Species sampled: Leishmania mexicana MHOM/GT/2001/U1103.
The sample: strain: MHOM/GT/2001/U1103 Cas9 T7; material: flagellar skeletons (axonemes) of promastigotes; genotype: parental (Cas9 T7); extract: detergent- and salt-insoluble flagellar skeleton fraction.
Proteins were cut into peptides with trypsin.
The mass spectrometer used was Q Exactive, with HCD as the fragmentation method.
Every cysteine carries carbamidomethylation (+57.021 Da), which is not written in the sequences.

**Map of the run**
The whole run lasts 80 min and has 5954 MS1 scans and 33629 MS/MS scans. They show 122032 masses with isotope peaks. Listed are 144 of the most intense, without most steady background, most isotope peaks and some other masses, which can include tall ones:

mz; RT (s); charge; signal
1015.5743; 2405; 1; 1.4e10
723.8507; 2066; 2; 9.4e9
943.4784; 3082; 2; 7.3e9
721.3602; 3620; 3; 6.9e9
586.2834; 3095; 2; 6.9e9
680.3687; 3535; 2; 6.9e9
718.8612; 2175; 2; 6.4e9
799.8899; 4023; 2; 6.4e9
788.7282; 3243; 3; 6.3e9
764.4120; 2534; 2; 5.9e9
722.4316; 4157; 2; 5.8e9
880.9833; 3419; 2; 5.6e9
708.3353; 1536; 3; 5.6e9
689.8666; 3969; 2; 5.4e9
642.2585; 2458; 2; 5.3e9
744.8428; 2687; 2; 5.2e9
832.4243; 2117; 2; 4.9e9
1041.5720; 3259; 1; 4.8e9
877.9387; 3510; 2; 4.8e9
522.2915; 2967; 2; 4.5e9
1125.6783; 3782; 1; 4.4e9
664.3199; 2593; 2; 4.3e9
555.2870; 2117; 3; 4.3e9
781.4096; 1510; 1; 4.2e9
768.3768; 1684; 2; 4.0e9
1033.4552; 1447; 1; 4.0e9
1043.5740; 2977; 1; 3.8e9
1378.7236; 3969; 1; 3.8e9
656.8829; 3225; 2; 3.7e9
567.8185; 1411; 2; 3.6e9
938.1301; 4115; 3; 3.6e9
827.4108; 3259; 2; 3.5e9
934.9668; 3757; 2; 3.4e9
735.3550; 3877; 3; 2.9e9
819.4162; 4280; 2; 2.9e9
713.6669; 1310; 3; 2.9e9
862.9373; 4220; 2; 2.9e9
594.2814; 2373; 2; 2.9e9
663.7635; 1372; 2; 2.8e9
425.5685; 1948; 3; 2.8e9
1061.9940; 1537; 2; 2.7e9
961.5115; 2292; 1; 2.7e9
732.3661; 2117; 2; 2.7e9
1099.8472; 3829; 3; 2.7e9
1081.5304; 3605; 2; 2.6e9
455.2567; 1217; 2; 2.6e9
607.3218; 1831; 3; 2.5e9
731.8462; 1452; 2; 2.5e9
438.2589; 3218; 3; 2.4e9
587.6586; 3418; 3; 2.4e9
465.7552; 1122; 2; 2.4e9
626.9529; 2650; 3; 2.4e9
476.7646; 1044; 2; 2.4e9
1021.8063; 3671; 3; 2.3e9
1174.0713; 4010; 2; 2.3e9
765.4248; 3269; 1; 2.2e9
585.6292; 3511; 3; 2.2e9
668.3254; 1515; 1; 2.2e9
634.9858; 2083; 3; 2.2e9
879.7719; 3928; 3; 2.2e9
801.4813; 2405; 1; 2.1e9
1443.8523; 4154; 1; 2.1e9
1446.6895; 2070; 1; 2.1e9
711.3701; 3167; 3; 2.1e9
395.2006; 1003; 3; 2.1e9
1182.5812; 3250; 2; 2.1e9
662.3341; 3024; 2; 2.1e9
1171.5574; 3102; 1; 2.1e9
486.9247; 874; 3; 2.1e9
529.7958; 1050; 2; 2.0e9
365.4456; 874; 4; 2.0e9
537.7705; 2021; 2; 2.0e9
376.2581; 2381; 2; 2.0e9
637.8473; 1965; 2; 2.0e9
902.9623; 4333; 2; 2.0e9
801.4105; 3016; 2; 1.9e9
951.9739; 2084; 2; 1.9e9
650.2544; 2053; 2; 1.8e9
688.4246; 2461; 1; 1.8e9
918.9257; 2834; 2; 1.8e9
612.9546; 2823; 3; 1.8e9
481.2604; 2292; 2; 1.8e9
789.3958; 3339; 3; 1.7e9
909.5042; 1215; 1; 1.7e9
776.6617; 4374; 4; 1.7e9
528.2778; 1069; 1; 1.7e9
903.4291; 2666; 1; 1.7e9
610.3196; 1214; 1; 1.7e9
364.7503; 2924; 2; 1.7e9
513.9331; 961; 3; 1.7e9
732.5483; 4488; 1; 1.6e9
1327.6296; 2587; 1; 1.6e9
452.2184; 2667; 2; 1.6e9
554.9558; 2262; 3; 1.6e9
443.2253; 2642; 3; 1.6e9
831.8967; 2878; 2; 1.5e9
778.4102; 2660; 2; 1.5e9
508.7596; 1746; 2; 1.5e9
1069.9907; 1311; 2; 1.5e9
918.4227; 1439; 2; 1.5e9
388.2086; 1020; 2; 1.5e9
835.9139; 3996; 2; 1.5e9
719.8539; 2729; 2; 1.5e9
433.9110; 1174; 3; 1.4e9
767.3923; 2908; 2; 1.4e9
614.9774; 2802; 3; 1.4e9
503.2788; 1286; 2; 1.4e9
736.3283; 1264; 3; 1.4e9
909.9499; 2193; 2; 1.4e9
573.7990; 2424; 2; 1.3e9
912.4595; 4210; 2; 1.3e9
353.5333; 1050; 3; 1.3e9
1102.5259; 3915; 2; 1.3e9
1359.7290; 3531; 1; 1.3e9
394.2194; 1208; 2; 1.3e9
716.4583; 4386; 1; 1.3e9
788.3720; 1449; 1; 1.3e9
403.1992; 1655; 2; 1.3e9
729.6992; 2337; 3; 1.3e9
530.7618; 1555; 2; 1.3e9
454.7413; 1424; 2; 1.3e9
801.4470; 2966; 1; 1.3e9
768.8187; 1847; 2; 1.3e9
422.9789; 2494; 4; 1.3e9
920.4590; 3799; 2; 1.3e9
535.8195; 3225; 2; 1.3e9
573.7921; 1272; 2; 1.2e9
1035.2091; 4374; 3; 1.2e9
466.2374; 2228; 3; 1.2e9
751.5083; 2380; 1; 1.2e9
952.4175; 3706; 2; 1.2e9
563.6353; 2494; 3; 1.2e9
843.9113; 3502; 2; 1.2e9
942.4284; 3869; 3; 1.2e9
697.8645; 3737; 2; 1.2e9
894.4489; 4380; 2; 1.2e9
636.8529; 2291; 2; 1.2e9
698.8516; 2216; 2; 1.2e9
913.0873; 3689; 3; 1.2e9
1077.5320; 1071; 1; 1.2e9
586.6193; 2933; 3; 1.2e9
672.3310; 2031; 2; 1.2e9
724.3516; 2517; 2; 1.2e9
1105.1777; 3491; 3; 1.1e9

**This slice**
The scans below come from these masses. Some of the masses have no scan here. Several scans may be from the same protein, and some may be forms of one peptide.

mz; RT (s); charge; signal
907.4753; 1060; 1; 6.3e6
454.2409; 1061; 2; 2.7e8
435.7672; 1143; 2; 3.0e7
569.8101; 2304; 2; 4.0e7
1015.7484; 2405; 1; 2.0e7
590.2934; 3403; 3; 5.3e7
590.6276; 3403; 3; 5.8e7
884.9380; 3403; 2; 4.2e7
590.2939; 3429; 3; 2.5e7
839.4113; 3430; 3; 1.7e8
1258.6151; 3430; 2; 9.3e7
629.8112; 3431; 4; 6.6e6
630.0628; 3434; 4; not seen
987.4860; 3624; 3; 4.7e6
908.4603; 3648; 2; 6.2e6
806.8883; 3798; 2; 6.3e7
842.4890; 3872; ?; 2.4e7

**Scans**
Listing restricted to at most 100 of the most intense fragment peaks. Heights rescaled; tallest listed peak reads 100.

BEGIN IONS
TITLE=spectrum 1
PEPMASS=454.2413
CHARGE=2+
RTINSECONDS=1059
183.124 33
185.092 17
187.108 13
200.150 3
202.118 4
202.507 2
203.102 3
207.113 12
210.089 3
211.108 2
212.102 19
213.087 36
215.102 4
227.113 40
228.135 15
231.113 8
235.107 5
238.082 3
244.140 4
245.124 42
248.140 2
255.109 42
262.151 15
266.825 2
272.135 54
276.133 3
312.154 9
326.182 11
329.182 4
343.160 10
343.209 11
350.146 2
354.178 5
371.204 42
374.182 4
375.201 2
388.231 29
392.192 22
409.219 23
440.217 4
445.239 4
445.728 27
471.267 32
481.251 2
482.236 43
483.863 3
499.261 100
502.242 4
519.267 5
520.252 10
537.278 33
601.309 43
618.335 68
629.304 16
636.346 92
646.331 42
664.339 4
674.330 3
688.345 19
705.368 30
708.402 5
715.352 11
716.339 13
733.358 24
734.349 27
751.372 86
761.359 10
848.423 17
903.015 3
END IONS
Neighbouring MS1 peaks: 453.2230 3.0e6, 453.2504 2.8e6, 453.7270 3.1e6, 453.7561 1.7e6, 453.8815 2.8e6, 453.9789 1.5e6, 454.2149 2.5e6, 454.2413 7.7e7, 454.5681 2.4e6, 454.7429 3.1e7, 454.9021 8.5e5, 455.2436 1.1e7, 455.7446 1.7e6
Leading candidate: RDVQFSR
P(correct): 99%
Other possibilities: n/a
Protein: Uncharacterized protein (LMXM_34_3720, E9B6Q0)
Peaks accounted for:
* 262.151 = y2
* 409.219 = y3
* 537.278 = y4
* 636.346 = y5
* 751.372 = y6
* 272.135 = b2
* 371.204 = b3
* 499.261 = b4
* 646.331 = b5
* 733.358 = b6
* 245.124 = y2-NH3
* 392.192 = y3-NH3
* 519.267 = y4-H2O
* 520.252 = y4-NH3
* 618.335 = y5-H2O
* 734.349 = y6-NH3
* 255.109 = b2-NH3
* 354.178 = b3-NH3
* 481.251 = b4-H2O
* 482.236 = b4-NH3
* 629.304 = b5-NH3
* 715.352 = b6-H2O
* 716.339 = b6-NH3
* 244.140 = a2
* 343.209 = a3
* 471.267 = a4
* 705.368 = a6
* 445.239 = precursor-H2O^2
* 445.728 = precursor-NH3^2
* 187.108 = internal DV-CO
* 207.113 = internal FS-CO
* 215.102 = internal DV
* 228.135 = internal VQ
* 235.107 = internal FS
* 248.140 = internal QF-CO
* 276.133 = internal QF
* 343.160 = internal DVQ
* 375.201 = internal VQF

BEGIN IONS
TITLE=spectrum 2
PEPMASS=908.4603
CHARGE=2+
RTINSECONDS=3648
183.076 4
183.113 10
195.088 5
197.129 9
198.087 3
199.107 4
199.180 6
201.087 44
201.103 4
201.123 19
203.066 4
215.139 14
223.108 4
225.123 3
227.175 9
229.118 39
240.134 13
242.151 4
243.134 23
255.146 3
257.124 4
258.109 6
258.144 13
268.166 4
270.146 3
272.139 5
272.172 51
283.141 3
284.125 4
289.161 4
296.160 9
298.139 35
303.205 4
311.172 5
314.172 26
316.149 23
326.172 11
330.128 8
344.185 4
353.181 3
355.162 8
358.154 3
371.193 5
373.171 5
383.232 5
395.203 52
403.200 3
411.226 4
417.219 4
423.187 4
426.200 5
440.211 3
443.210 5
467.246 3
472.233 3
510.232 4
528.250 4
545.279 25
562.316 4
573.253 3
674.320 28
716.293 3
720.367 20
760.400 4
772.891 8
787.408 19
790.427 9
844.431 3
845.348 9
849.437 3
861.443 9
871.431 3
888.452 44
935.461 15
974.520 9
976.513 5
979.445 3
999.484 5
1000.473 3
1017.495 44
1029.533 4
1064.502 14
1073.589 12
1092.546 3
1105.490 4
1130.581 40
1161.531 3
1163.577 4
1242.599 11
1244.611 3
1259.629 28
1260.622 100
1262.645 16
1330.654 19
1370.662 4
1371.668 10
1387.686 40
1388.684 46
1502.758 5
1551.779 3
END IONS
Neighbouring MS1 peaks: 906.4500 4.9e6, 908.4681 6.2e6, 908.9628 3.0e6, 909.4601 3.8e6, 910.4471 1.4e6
Leading candidate: LDSLGAELETIEQQNR
P(correct): 99%
Other possibilities: n/a
Protein: Uncharacterized protein (LMXM_34_3720, E9B6Q0)
Peaks accounted for:
* 289.161 = y2
* 417.219 = y3
* 545.279 = y4
* 674.320 = y5
* 787.408 = y6
* 888.452 = y7
* 1017.495 = y8
* 1130.581 = y9
* 1259.629 = y10
* 1330.654 = y11
* 1387.686 = y12
* 229.118 = b2
* 316.149 = b3
* 272.139 = y2-NH3
* 528.250 = y4-NH3
* 871.431 = y7-NH3
* 999.484 = y8-H2O
* 1000.473 = y8-NH3
* 1242.599 = y10-NH3
* 1370.662 = y12-NH3
* 298.139 = b3-H2O
* 411.226 = b4-H2O
* 201.123 = a2
* 240.134 = internal SLG-H2O
* 242.151 = internal LGA
* 258.109 = internal GAE
* 258.144 = internal SLG
* 353.181 = internal IEQ-H2O
* 371.193 = internal IEQ
* 373.171 = internal DSLG
* 443.210 = internal AELE
* 1388.684 = y12 iso1
Likely co-fragmented peptide: EALLEPVETNPLDYGR [z=2] - b2 201.087, b3 314.172, y3 395.203, y4 510.232, y6 720.367, y8 935.461, y9 1064.502, y11 1260.622

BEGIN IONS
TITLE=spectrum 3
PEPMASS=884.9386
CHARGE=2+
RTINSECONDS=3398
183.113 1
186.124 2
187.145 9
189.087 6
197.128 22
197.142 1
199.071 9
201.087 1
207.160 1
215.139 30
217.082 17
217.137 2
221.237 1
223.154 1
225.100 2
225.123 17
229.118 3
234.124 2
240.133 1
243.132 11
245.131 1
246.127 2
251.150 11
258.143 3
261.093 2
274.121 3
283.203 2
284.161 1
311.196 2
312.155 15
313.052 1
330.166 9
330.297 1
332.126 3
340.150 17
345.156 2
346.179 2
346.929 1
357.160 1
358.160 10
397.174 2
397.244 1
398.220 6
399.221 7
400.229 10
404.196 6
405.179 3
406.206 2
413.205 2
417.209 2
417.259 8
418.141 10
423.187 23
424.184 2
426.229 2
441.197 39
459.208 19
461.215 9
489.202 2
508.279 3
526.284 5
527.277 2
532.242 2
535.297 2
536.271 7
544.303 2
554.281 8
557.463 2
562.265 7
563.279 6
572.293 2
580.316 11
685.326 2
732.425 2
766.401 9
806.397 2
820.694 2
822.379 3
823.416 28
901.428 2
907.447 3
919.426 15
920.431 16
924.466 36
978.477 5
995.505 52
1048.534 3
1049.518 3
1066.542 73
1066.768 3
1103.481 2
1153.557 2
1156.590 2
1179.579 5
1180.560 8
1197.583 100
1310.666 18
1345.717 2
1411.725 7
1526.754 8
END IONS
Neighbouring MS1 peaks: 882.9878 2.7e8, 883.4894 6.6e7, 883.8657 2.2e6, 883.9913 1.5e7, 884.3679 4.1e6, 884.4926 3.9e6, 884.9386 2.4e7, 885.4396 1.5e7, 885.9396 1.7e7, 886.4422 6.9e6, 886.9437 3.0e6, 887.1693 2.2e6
Leading candidate: ELDTIMAATGWYGGKR
P(correct): 99%
Other possibilities: n/a
Protein: Uncharacterized protein (LMXM_34_3720, E9B6Q0)
Peaks accounted for:
* 417.259 = y4
* 580.316 = y5
* 766.401 = y6
* 823.416 = y7
* 924.466 = y8
* 995.505 = y9
* 1066.542 = y10
* 1197.583 = y11
* 1310.666 = y12
* 1411.725 = y13
* 1526.754 = y14
* 243.132 = b2
* 358.160 = b3
* 459.208 = b4
* 572.293 = b5
* 400.229 = y4-NH3
* 806.397 = y7-NH3
* 907.447 = y8-NH3
* 978.477 = y9-NH3
* 1048.534 = y10-H2O
* 1049.518 = y10-NH3
* 1179.579 = y11-H2O
* 1180.560 = y11-NH3
* 225.123 = b2-H2O
* 340.150 = b3-H2O
* 441.197 = b4-H2O
* 554.281 = b5-H2O
* 685.326 = b6-H2O
* 215.139 = a2
* 330.166 = a3
* 186.124 = internal GK
* 189.087 = internal DT-CO
* 199.071 = internal DT-H2O
* 217.082 = internal DT
* 217.137 = internal IM-CO
* 229.118 = internal LD
* 245.131 = internal IM
* 274.121 = internal MAA
* 345.156 = internal TGW
* 346.179 = internal TIM
* 406.206 = internal YGGK

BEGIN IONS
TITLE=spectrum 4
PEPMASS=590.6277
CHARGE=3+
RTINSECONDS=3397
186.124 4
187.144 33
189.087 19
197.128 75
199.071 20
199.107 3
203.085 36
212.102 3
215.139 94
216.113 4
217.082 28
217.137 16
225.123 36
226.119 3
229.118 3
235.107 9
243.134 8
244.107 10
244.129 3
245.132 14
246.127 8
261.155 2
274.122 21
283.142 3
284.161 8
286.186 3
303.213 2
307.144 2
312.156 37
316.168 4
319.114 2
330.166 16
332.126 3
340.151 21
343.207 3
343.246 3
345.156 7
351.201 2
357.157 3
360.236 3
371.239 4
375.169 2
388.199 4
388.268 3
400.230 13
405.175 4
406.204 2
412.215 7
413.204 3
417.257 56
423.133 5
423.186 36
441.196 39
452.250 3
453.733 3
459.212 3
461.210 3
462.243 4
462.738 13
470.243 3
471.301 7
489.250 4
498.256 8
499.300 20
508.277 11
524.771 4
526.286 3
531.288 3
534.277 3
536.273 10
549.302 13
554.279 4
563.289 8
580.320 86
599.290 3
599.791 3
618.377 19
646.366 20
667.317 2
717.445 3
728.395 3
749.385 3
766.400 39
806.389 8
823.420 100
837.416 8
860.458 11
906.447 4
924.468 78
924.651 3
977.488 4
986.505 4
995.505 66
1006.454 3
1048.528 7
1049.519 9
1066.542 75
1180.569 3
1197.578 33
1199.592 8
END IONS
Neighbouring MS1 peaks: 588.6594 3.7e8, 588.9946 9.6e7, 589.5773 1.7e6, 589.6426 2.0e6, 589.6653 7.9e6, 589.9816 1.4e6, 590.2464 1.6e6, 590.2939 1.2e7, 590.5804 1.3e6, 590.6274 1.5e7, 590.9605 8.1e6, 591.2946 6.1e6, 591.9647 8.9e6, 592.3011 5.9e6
Leading candidate: ELDTIMAATGWYGGKR via the M+1 peak
P(correct): 99%
Other possibilities: n/a
Protein: Uncharacterized protein (LMXM_34_3720, E9B6Q0)
Peaks accounted for:
* 303.213 = y2
* 360.236 = y3
* 417.257 = y4
* 580.320 = y5
* 766.400 = y6
* 823.420 = y7
* 412.215 = y7^2
* 924.468 = y8
* 462.738 = y8^2
* 995.505 = y9
* 498.256 = y9^2
* 1066.542 = y10
* 1197.578 = y11
* 599.290 = y11^2
* 243.134 = b2
* 459.212 = b4
* 286.186 = y2-NH3
* 343.207 = y3-NH3
* 400.230 = y4-NH3
* 563.289 = y5-NH3
* 806.389 = y7-NH3
* 453.733 = y8-H2O^2
* 977.488 = y9-H2O
* 489.250 = y9-H2O^2
* 1048.528 = y10-H2O
* 1049.519 = y10-NH3
* 524.771 = y10-H2O^2
* 225.123 = b2-H2O
* 340.151 = b3-H2O
* 441.196 = b4-H2O
* 554.279 = b5-H2O
* 215.139 = a2
* 330.166 = a3
* 186.124 = internal GK
* 189.087 = internal DT-CO
* 199.071 = internal DT-H2O
* 203.085 = internal MA
* 216.113 = internal GW-CO
* 217.082 = internal DT
* 217.137 = internal IM-CO
* 226.119 = internal AAT-H2O
* 229.118 = internal LD
* 244.107 = internal GW
* 244.129 = internal AAT
* 245.132 = internal IM
* 274.122 = internal MAA
* 316.168 = internal IMA
* 345.156 = internal TGW
* 375.169 = internal MAAT
* 599.791 = y11^2 iso1

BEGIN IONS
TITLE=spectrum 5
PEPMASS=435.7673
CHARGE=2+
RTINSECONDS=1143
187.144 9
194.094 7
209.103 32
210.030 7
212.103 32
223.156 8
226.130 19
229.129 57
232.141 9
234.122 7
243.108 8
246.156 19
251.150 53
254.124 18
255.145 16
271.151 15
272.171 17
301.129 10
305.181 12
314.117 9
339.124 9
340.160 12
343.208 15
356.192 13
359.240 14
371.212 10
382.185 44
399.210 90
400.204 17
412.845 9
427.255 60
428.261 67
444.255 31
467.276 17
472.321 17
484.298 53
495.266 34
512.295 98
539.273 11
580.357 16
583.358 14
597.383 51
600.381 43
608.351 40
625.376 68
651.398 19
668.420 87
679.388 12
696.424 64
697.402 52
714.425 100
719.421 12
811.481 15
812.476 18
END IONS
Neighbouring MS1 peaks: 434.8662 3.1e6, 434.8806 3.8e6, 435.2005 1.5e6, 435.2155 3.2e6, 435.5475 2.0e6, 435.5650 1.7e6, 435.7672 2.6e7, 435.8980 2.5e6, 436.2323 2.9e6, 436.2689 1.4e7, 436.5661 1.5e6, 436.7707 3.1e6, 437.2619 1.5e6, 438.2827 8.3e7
Leading candidate: RNQLLAR
P(correct): 99%
Other possibilities: n/a
Protein: Uncharacterized protein (LMXM_34_3720, E9B6Q0)
Peaks accounted for:
* 246.156 = y2
* 359.240 = y3
* 472.321 = y4
* 600.381 = y5
* 714.425 = y6
* 271.151 = b2
* 399.210 = b3
* 512.295 = b4
* 625.376 = b5
* 229.129 = y2-NH3
* 583.358 = y5-NH3
* 697.402 = y6-NH3
* 254.124 = b2-NH3
* 382.185 = b3-NH3
* 495.266 = b4-NH3
* 608.351 = b5-NH3
* 679.388 = b6-NH3
* 371.212 = a3
* 484.298 = a4
* 597.383 = a5
* 427.255 = precursor-NH3^2
* 243.108 = internal NQ
* 356.192 = internal NQL

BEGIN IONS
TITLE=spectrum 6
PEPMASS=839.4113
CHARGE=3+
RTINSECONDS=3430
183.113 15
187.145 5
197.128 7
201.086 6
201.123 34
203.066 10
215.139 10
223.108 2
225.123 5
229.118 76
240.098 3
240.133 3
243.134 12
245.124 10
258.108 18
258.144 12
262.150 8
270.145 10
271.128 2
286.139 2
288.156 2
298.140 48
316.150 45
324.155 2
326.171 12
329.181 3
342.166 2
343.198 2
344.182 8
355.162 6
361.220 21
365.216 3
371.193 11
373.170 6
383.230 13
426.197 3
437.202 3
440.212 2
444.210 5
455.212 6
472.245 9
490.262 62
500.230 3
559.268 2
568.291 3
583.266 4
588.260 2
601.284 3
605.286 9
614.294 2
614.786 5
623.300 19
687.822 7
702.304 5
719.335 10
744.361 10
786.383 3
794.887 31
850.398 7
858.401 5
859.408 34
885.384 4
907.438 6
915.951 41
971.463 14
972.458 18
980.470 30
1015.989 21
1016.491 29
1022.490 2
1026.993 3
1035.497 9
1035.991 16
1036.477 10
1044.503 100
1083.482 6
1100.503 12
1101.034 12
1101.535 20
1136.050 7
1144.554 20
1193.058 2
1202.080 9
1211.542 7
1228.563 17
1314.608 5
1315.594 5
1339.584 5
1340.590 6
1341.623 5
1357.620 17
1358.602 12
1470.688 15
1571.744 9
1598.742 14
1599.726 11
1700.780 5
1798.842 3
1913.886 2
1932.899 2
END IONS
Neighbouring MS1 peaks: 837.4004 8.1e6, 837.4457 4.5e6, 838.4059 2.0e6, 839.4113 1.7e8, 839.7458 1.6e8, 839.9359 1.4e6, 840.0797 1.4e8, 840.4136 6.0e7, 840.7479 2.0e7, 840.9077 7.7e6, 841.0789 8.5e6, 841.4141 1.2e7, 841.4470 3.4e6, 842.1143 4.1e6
Leading candidate: LDSLGAELETIEQQNRNDEVSR
P(correct): 99%
Other possibilities: n/a
Protein: Uncharacterized protein (LMXM_34_3720, E9B6Q0)
Peaks accounted for:
* 262.150 = y2
* 361.220 = y3
* 490.262 = y4
* 605.286 = y5
* 719.335 = y6
* 559.268 = y9^2
* 623.300 = y10^2
* 687.822 = y11^2
* 744.361 = y12^2
* 794.887 = y13^2
* 859.408 = y14^2
* 915.951 = y15^2
* 980.470 = y16^2
* 1015.989 = y17^2
* 1044.503 = y18^2
* 1101.034 = y19^2
* 1144.554 = y20^2
* 1202.080 = y21^2
* 229.118 = b2
* 316.150 = b3
* 245.124 = y2-NH3
* 588.260 = y5-NH3
* 702.304 = y6-NH3
* 858.401 = y7-NH3
* 971.463 = y8-H2O
* 972.458 = y8-NH3
* 1100.503 = y9-NH3
* 1228.563 = y10-NH3
* 614.294 = y10-H2O^2
* 614.786 = y10-NH3^2
* 1357.620 = y11-NH3
* 1470.688 = y12-NH3
* 1571.744 = y13-NH3
* 1700.780 = y14-NH3
* 850.398 = y14-H2O^2
* 907.438 = y15-NH3^2
* 1035.497 = y18-H2O^2
* 1035.991 = y18-NH3^2
* 1136.050 = y20-NH3^2
* 1193.058 = y21-H2O^2
* 298.140 = b3-H2O
* 201.123 = a2
* 288.156 = a3
* 187.145 = internal TI-CO
* 197.128 = internal TI-H2O
* 201.086 = internal AE
* 203.066 = internal DS
* 215.139 = internal TI
* 225.123 = internal EL-H2O
* 240.098 = internal EQ-H2O
* 240.133 = internal SLG-H2O
* 243.134 = internal EL
* 258.108 = internal EQ
* 258.144 = internal SLG
* 326.171 = internal LET-H2O
* 329.181 = internal SLGA
* 344.182 = internal LET
* 371.193 = internal IEQ
* 373.170 = internal DSLG
* 1016.491 = y17^2 iso1
* 1101.535 = y19^2 iso1

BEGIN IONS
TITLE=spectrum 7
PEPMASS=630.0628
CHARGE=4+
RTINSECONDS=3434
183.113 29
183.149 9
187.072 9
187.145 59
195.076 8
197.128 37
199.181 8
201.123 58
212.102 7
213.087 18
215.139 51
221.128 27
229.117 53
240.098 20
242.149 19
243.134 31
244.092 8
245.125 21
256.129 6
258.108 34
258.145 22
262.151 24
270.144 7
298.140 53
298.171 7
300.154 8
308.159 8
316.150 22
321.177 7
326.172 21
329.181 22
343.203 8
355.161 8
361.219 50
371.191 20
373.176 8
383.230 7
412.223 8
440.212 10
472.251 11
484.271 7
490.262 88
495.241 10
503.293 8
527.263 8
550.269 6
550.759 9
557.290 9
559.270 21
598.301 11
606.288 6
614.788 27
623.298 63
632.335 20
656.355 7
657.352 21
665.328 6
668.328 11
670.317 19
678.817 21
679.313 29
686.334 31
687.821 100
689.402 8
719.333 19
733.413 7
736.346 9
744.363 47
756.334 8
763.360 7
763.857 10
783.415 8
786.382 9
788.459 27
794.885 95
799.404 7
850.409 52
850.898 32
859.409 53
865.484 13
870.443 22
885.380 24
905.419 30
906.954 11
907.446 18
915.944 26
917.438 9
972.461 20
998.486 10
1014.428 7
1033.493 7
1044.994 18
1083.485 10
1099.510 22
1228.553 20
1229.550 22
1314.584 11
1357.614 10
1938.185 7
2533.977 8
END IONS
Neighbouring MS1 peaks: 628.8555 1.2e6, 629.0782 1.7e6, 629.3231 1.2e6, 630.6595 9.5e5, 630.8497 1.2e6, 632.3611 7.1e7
Leading candidate: LDSLGAELETIEQQNRNDEVSR via the M+1 peak
P(correct): 99%
Other possibilities: n/a
Protein: Uncharacterized protein (LMXM_34_3720, E9B6Q0)
Peaks accounted for:
* 262.151 = y2
* 361.219 = y3
* 490.262 = y4
* 719.333 = y6
* 495.241 = y8^2
* 559.270 = y9^2
* 623.298 = y10^2
* 687.821 = y11^2
* 744.363 = y12^2
* 794.885 = y13^2
* 859.409 = y14^2
* 915.944 = y15^2
* 229.117 = b2
* 316.150 = b3
* 557.290 = b6
* 686.334 = b7
* 245.125 = y2-NH3
* 472.251 = y4-H2O
* 550.269 = y9-H2O^2
* 550.759 = y9-NH3^2
* 1228.553 = y10-NH3
* 614.788 = y10-NH3^2
* 1357.614 = y11-NH3
* 678.817 = y11-H2O^2
* 679.313 = y11-NH3^2
* 786.382 = y13-NH3^2
* 850.409 = y14-H2O^2
* 850.898 = y14-NH3^2
* 906.954 = y15-H2O^2
* 907.446 = y15-NH3^2
* 298.140 = b3-H2O
* 668.328 = b7-H2O
* 201.123 = a2
* 187.145 = internal TI-CO
* 197.128 = internal TI-H2O
* 215.139 = internal TI
* 240.098 = internal EQ-H2O
* 242.149 = internal LGA
* 243.134 = internal EL
* 258.108 = internal EQ
* 258.145 = internal SLG
* 329.181 = internal SLGA
* 371.191 = internal IEQ
* 1229.550 = y10-NH3 iso1

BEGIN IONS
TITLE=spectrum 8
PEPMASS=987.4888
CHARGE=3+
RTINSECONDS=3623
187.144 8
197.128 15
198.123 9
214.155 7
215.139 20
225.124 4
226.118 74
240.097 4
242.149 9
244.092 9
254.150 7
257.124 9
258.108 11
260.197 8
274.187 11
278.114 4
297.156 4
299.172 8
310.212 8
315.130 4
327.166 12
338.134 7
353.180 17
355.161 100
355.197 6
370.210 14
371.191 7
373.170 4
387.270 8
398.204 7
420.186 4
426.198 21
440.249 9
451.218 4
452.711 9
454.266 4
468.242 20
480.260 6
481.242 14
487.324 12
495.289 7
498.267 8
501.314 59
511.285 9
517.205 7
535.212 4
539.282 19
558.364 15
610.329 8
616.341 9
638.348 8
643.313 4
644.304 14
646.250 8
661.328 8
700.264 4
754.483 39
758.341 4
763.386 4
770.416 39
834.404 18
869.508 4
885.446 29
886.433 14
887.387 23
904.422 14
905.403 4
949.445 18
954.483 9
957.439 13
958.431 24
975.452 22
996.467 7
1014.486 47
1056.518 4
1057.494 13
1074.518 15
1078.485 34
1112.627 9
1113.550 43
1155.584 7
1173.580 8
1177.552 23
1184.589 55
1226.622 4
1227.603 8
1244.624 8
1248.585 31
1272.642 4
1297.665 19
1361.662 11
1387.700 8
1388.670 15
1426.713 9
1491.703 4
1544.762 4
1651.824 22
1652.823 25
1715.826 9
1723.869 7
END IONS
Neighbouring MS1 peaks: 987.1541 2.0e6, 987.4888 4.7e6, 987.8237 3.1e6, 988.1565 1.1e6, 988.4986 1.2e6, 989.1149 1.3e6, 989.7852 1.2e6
Leading candidate: QIQQYNEAVVAPQEIAVEDAM[Oxidation]DNIVR via the M+1 peak
P(correct): 99%
Other possibilities: n/a
Protein: Uncharacterized protein (LMXM_34_3720, E9B6Q0)
Peaks accounted for:
* 274.187 = y2
* 387.270 = y3
* 501.314 = y4
* 616.341 = y5
* 763.386 = y6
* 834.404 = y7
* 949.445 = y8
* 1078.485 = y9
* 1177.552 = y10
* 1248.585 = y11
* 1361.662 = y12
* 1715.826 = y15
* 242.149 = b2
* 370.210 = b3
* 498.267 = b4
* 661.328 = b5
* 904.422 = b7
* 975.452 = b8
* 1074.518 = b9
* 1173.580 = b10
* 1244.624 = b11
* 770.416 = y7-CH4SO
* 885.446 = y8-CH4SO
* 1014.486 = y9-CH4SO
* 1113.550 = y10-CH4SO
* 1184.589 = y11-CH4SO
* 1297.665 = y12-CH4SO
* 1426.713 = y13-CH4SO
* 1651.824 = y15-CH4SO
* 225.124 = b2-NH3
* 353.180 = b3-NH3
* 480.260 = b4-H2O
* 481.242 = b4-NH3
* 643.313 = b5-H2O
* 644.304 = b5-NH3
* 758.341 = b6-NH3
* 887.387 = b7-NH3
* 957.439 = b8-H2O
* 958.431 = b8-NH3
* 1056.518 = b9-H2O
* 1057.494 = b9-NH3
* 1155.584 = b10-H2O
* 1226.622 = b11-H2O
* 1227.603 = b11-NH3
* 214.155 = a2
* 297.156 = internal APQ
* 315.130 = internal NEA
* 355.161 = internal PQE
* 371.191 = internal QEI
* 420.186 = internal QQY
* 426.198 = internal APQE
* 468.242 = internal PQEI
* 535.212 = internal QYNE
* 539.282 = internal PQEIA
* 638.348 = internal PQEIAV
* 1652.823 = y15-CH4SO iso1

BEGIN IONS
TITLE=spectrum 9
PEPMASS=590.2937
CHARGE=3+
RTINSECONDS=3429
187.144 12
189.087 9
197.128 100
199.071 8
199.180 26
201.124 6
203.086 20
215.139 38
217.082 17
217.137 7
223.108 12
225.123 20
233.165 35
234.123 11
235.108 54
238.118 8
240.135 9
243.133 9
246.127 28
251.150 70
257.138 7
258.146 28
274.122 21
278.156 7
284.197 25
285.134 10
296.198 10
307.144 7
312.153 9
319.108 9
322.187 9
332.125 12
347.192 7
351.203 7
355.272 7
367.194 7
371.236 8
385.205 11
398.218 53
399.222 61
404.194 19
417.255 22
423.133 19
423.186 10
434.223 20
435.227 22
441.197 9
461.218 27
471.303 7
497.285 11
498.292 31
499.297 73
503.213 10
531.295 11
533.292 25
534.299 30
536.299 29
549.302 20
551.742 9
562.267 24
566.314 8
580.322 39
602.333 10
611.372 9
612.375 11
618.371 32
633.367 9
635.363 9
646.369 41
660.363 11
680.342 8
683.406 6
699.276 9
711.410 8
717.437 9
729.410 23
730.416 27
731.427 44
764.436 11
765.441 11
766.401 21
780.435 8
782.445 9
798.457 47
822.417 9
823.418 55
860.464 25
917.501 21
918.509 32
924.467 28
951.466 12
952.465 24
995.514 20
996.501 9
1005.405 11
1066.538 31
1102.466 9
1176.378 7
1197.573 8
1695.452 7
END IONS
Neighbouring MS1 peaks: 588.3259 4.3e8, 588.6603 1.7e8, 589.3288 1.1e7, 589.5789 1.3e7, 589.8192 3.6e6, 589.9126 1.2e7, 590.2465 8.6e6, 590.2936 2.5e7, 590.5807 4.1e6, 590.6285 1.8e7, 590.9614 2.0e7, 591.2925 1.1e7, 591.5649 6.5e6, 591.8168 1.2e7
Same neutral mass as scan 3, in a different charge state. The peaks in common include that scan's y4, y5, y6, y7, y8, y9, y10 and y11.
Leading candidate: ELDTIMAATGWYGGKR
P(correct): 99%
Other possibilities: n/a
Protein: Uncharacterized protein (LMXM_34_3720, E9B6Q0)
Peaks accounted for:
* 417.255 = y4
* 580.322 = y5
* 766.401 = y6
* 823.418 = y7
* 924.467 = y8
* 995.514 = y9
* 1066.538 = y10
* 1197.573 = y11
* 243.133 = b2
* 225.123 = b2-H2O
* 441.197 = b4-H2O
* 215.139 = a2

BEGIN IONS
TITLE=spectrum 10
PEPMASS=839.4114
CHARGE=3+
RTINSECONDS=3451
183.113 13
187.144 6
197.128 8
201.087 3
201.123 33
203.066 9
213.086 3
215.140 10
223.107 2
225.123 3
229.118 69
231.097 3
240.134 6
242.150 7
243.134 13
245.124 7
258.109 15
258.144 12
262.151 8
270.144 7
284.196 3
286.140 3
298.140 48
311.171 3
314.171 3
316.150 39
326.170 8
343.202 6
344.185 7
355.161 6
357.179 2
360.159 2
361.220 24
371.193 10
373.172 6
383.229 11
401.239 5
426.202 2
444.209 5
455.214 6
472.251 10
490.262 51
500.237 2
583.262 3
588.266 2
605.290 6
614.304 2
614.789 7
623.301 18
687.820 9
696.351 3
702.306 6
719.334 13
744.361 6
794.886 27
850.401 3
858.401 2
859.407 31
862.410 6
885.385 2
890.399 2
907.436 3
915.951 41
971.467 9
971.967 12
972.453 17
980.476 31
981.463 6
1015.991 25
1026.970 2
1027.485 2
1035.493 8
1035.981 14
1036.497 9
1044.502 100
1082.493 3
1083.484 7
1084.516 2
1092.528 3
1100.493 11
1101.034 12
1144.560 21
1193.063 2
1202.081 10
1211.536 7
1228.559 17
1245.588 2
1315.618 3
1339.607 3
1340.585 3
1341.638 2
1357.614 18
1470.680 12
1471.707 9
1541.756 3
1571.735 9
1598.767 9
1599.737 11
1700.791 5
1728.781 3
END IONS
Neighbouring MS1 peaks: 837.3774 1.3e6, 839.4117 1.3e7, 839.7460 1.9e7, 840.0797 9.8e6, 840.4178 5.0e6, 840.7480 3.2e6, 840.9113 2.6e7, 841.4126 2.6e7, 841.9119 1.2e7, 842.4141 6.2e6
The same precursor as scan 6 and at about the same time. The peaks in common include that scan's y14^2, y15^2, y16^2, y17^2, y18^2, y19^2, y20^2 and y21^2.
Leading candidate: LDSLGAELETIEQQNRNDEVSR
P(correct): 99%
Other possibilities: n/a
Protein: Uncharacterized protein (LMXM_34_3720, E9B6Q0)
Peaks accounted for:
* 262.151 = y2
* 361.220 = y3
* 490.262 = y4
* 605.290 = y5
* 719.334 = y6
* 1245.588 = y10
* 623.301 = y10^2
* 687.820 = y11^2
* 744.361 = y12^2
* 794.886 = y13^2
* 859.407 = y14^2
* 915.951 = y15^2
* 980.476 = y16^2
* 1015.991 = y17^2
* 1044.502 = y18^2
* 1101.034 = y19^2
* 1144.560 = y20^2
* 1202.081 = y21^2
* 229.118 = b2
* 316.150 = b3
* 245.124 = y2-NH3
* 472.251 = y4-H2O
* 588.266 = y5-NH3
* 702.306 = y6-NH3
* 858.401 = y7-NH3
* 971.467 = y8-H2O
* 972.453 = y8-NH3
* 1228.559 = y10-NH3
* 614.789 = y10-NH3^2
* 1357.614 = y11-NH3
* 1470.680 = y12-NH3
* 1571.735 = y13-NH3
* 1700.791 = y14-NH3
* 850.401 = y14-H2O^2
* 907.436 = y15-NH3^2
* 971.967 = y16-NH3^2
* 1035.493 = y18-H2O^2
* 1035.981 = y18-NH3^2
* 1092.528 = y19-NH3^2
* 1193.063 = y21-H2O^2
* 298.140 = b3-H2O
* 201.123 = a2
* 187.144 = internal TI-CO
* 197.128 = internal TI-H2O
* 201.087 = internal AE
* 203.066 = internal DS
* 213.086 = internal ET-H2O
* 215.140 = internal TI
* 225.123 = internal EL-H2O
* 231.097 = internal ET
* 240.134 = internal SLG-H2O
* 242.150 = internal LGA
* 243.134 = internal EL
* 258.109 = internal EQ
* 258.144 = internal SLG
* 314.171 = internal AEL
* 371.193 = internal IEQ
* 373.172 = internal DSLG

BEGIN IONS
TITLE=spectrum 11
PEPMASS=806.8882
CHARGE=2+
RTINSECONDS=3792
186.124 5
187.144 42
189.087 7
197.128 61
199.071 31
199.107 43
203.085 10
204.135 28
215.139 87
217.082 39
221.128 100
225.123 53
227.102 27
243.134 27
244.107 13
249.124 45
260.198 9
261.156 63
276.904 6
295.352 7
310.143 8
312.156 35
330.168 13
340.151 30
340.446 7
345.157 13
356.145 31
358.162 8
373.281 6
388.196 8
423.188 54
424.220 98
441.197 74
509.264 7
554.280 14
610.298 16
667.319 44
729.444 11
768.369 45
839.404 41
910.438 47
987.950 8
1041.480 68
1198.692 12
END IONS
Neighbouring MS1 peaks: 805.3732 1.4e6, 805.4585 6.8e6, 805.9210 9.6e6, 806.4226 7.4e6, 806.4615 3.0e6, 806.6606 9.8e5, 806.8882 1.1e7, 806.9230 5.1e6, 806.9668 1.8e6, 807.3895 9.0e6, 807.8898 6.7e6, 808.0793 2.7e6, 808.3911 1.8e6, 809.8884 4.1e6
Compared with scan 9, the neutral mass is about 156.10 Da lighter. Recurring here: scan 9's b2. Shifted by that mass: scan 9's y4 to 261.156 (y3 here), y5 to 424.220 (y4 here), y6 to 610.298 (y5 here), y7 to 667.319 (y6 here), y8 to 768.369 (y7 here).
Leading candidate: ELDTIMAATGWYGGK
P(correct): 99%
Other possibilities: n/a
Protein: Uncharacterized protein (LMXM_34_3720, E9B6Q0)
Peaks accounted for:
* 204.135 = y2
* 261.156 = y3
* 424.220 = y4
* 610.298 = y5
* 667.319 = y6
* 768.369 = y7
* 839.404 = y8
* 910.438 = y9
* 1041.480 = y10
* 243.134 = b2
* 358.162 = b3
* 186.124 = y2-H2O
* 225.123 = b2-H2O
* 340.151 = b3-H2O
* 441.197 = b4-H2O
* 554.280 = b5-H2O
* 215.139 = a2
* 330.168 = a3
* 189.087 = internal DT-CO
* 199.071 = internal DT-H2O
* 203.085 = internal MA
* 217.082 = internal DT
* 244.107 = internal GW
* 345.157 = internal TGW

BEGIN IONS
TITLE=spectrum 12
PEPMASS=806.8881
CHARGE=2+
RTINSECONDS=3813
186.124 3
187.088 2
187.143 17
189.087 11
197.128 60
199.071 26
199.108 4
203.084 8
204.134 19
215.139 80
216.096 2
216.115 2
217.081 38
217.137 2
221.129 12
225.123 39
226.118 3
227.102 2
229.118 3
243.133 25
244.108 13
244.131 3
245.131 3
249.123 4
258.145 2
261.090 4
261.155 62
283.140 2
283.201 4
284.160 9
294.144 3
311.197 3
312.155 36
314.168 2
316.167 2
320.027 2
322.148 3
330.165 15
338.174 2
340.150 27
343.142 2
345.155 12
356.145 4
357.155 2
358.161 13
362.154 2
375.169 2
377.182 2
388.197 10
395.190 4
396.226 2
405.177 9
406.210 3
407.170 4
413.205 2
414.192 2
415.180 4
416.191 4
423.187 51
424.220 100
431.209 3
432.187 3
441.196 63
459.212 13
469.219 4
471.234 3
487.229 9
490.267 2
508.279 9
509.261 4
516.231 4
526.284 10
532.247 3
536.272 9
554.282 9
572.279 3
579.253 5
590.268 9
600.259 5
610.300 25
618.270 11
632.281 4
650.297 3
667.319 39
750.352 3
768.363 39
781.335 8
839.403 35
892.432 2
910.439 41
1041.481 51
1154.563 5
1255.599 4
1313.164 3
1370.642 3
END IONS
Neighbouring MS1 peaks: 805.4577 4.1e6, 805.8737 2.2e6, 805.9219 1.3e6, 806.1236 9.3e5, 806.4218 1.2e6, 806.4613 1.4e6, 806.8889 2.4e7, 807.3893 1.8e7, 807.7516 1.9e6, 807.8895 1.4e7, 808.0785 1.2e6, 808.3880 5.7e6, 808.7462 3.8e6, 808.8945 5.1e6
Same precursor as scan 11 and at about the same time. Shared peaks include that scan's y3, y4, y5, y6, y7, y8, y9 and y10.
Leading candidate: ELDTIMAATGWYGGK
P(correct): 99%
Other possibilities: n/a
Protein: Uncharacterized protein (LMXM_34_3720, E9B6Q0)
Peaks accounted for:
* 204.134 = y2
* 261.155 = y3
* 424.220 = y4
* 610.300 = y5
* 667.319 = y6
* 768.363 = y7
* 839.403 = y8
* 910.439 = y9
* 1041.481 = y10
* 1154.563 = y11
* 1255.599 = y12
* 1370.642 = y13
* 243.133 = b2
* 358.161 = b3
* 459.212 = b4
* 186.124 = y2-H2O
* 244.131 = y3-NH3
* 406.210 = y4-H2O
* 650.297 = y6-NH3
* 750.352 = y7-H2O
* 892.432 = y9-H2O
* 225.123 = b2-H2O
* 340.150 = b3-H2O
* 441.196 = b4-H2O
* 554.282 = b5-H2O
* 215.139 = a2
* 330.165 = a3
* 189.087 = internal DT-CO
* 199.071 = internal DT-H2O
* 203.084 = internal MA
* 216.115 = internal GW-CO
* 217.081 = internal DT
* 217.137 = internal IM-CO
* 229.118 = internal LD
* 244.108 = internal GW
* 245.131 = internal IM
* 316.167 = internal IMA
* 345.155 = internal TGW
* 375.169 = internal MAAT
* 407.170 = internal GWY
* 416.191 = internal ATGW

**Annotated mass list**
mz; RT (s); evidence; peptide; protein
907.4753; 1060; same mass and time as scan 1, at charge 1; RDVQFSR; Uncharacterized protein (E9B6Q0)
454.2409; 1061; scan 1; RDVQFSR; Uncharacterized protein (E9B6Q0)
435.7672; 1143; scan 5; RNQLLAR; Uncharacterized protein (E9B6Q0)
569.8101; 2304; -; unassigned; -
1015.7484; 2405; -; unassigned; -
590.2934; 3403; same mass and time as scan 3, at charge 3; ELDTIMAATGWYGGKR; Uncharacterized protein (E9B6Q0)
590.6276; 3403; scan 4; ELDTIMAATGWYGGKR via the M+1 peak; Uncharacterized protein (E9B6Q0)
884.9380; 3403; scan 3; ELDTIMAATGWYGGKR; Uncharacterized protein (E9B6Q0)
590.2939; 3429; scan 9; ELDTIMAATGWYGGKR; Uncharacterized protein (E9B6Q0)
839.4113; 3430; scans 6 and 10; LDSLGAELETIEQQNRNDEVSR; Uncharacterized protein (E9B6Q0)
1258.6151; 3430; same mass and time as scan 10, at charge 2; LDSLGAELETIEQQNRNDEVSR; Uncharacterized protein (E9B6Q0)
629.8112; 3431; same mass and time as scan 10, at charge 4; LDSLGAELETIEQQNRNDEVSR; Uncharacterized protein (E9B6Q0)
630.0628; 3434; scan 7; LDSLGAELETIEQQNRNDEVSR via the M+1 peak; Uncharacterized protein (E9B6Q0)
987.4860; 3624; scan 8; QIQQYNEAVVAPQEIAVEDAM[Oxidation]DNIVR via the M+1 peak; Uncharacterized protein (E9B6Q0)
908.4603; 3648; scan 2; LDSLGAELETIEQQNR; Uncharacterized protein (E9B6Q0)
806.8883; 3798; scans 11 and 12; ELDTIMAATGWYGGK; Uncharacterized protein (E9B6Q0)
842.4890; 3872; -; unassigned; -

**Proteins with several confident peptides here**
- Scans 1, 2, 3, 4, 5, 6, 7, 8, 9, 10, 11 and 12: 7 peptides of Uncharacterized protein (LMXM_34_3720, E9B6Q0). These scans cover residues 28-75, 86-92 and 114-135 of its 440 residues.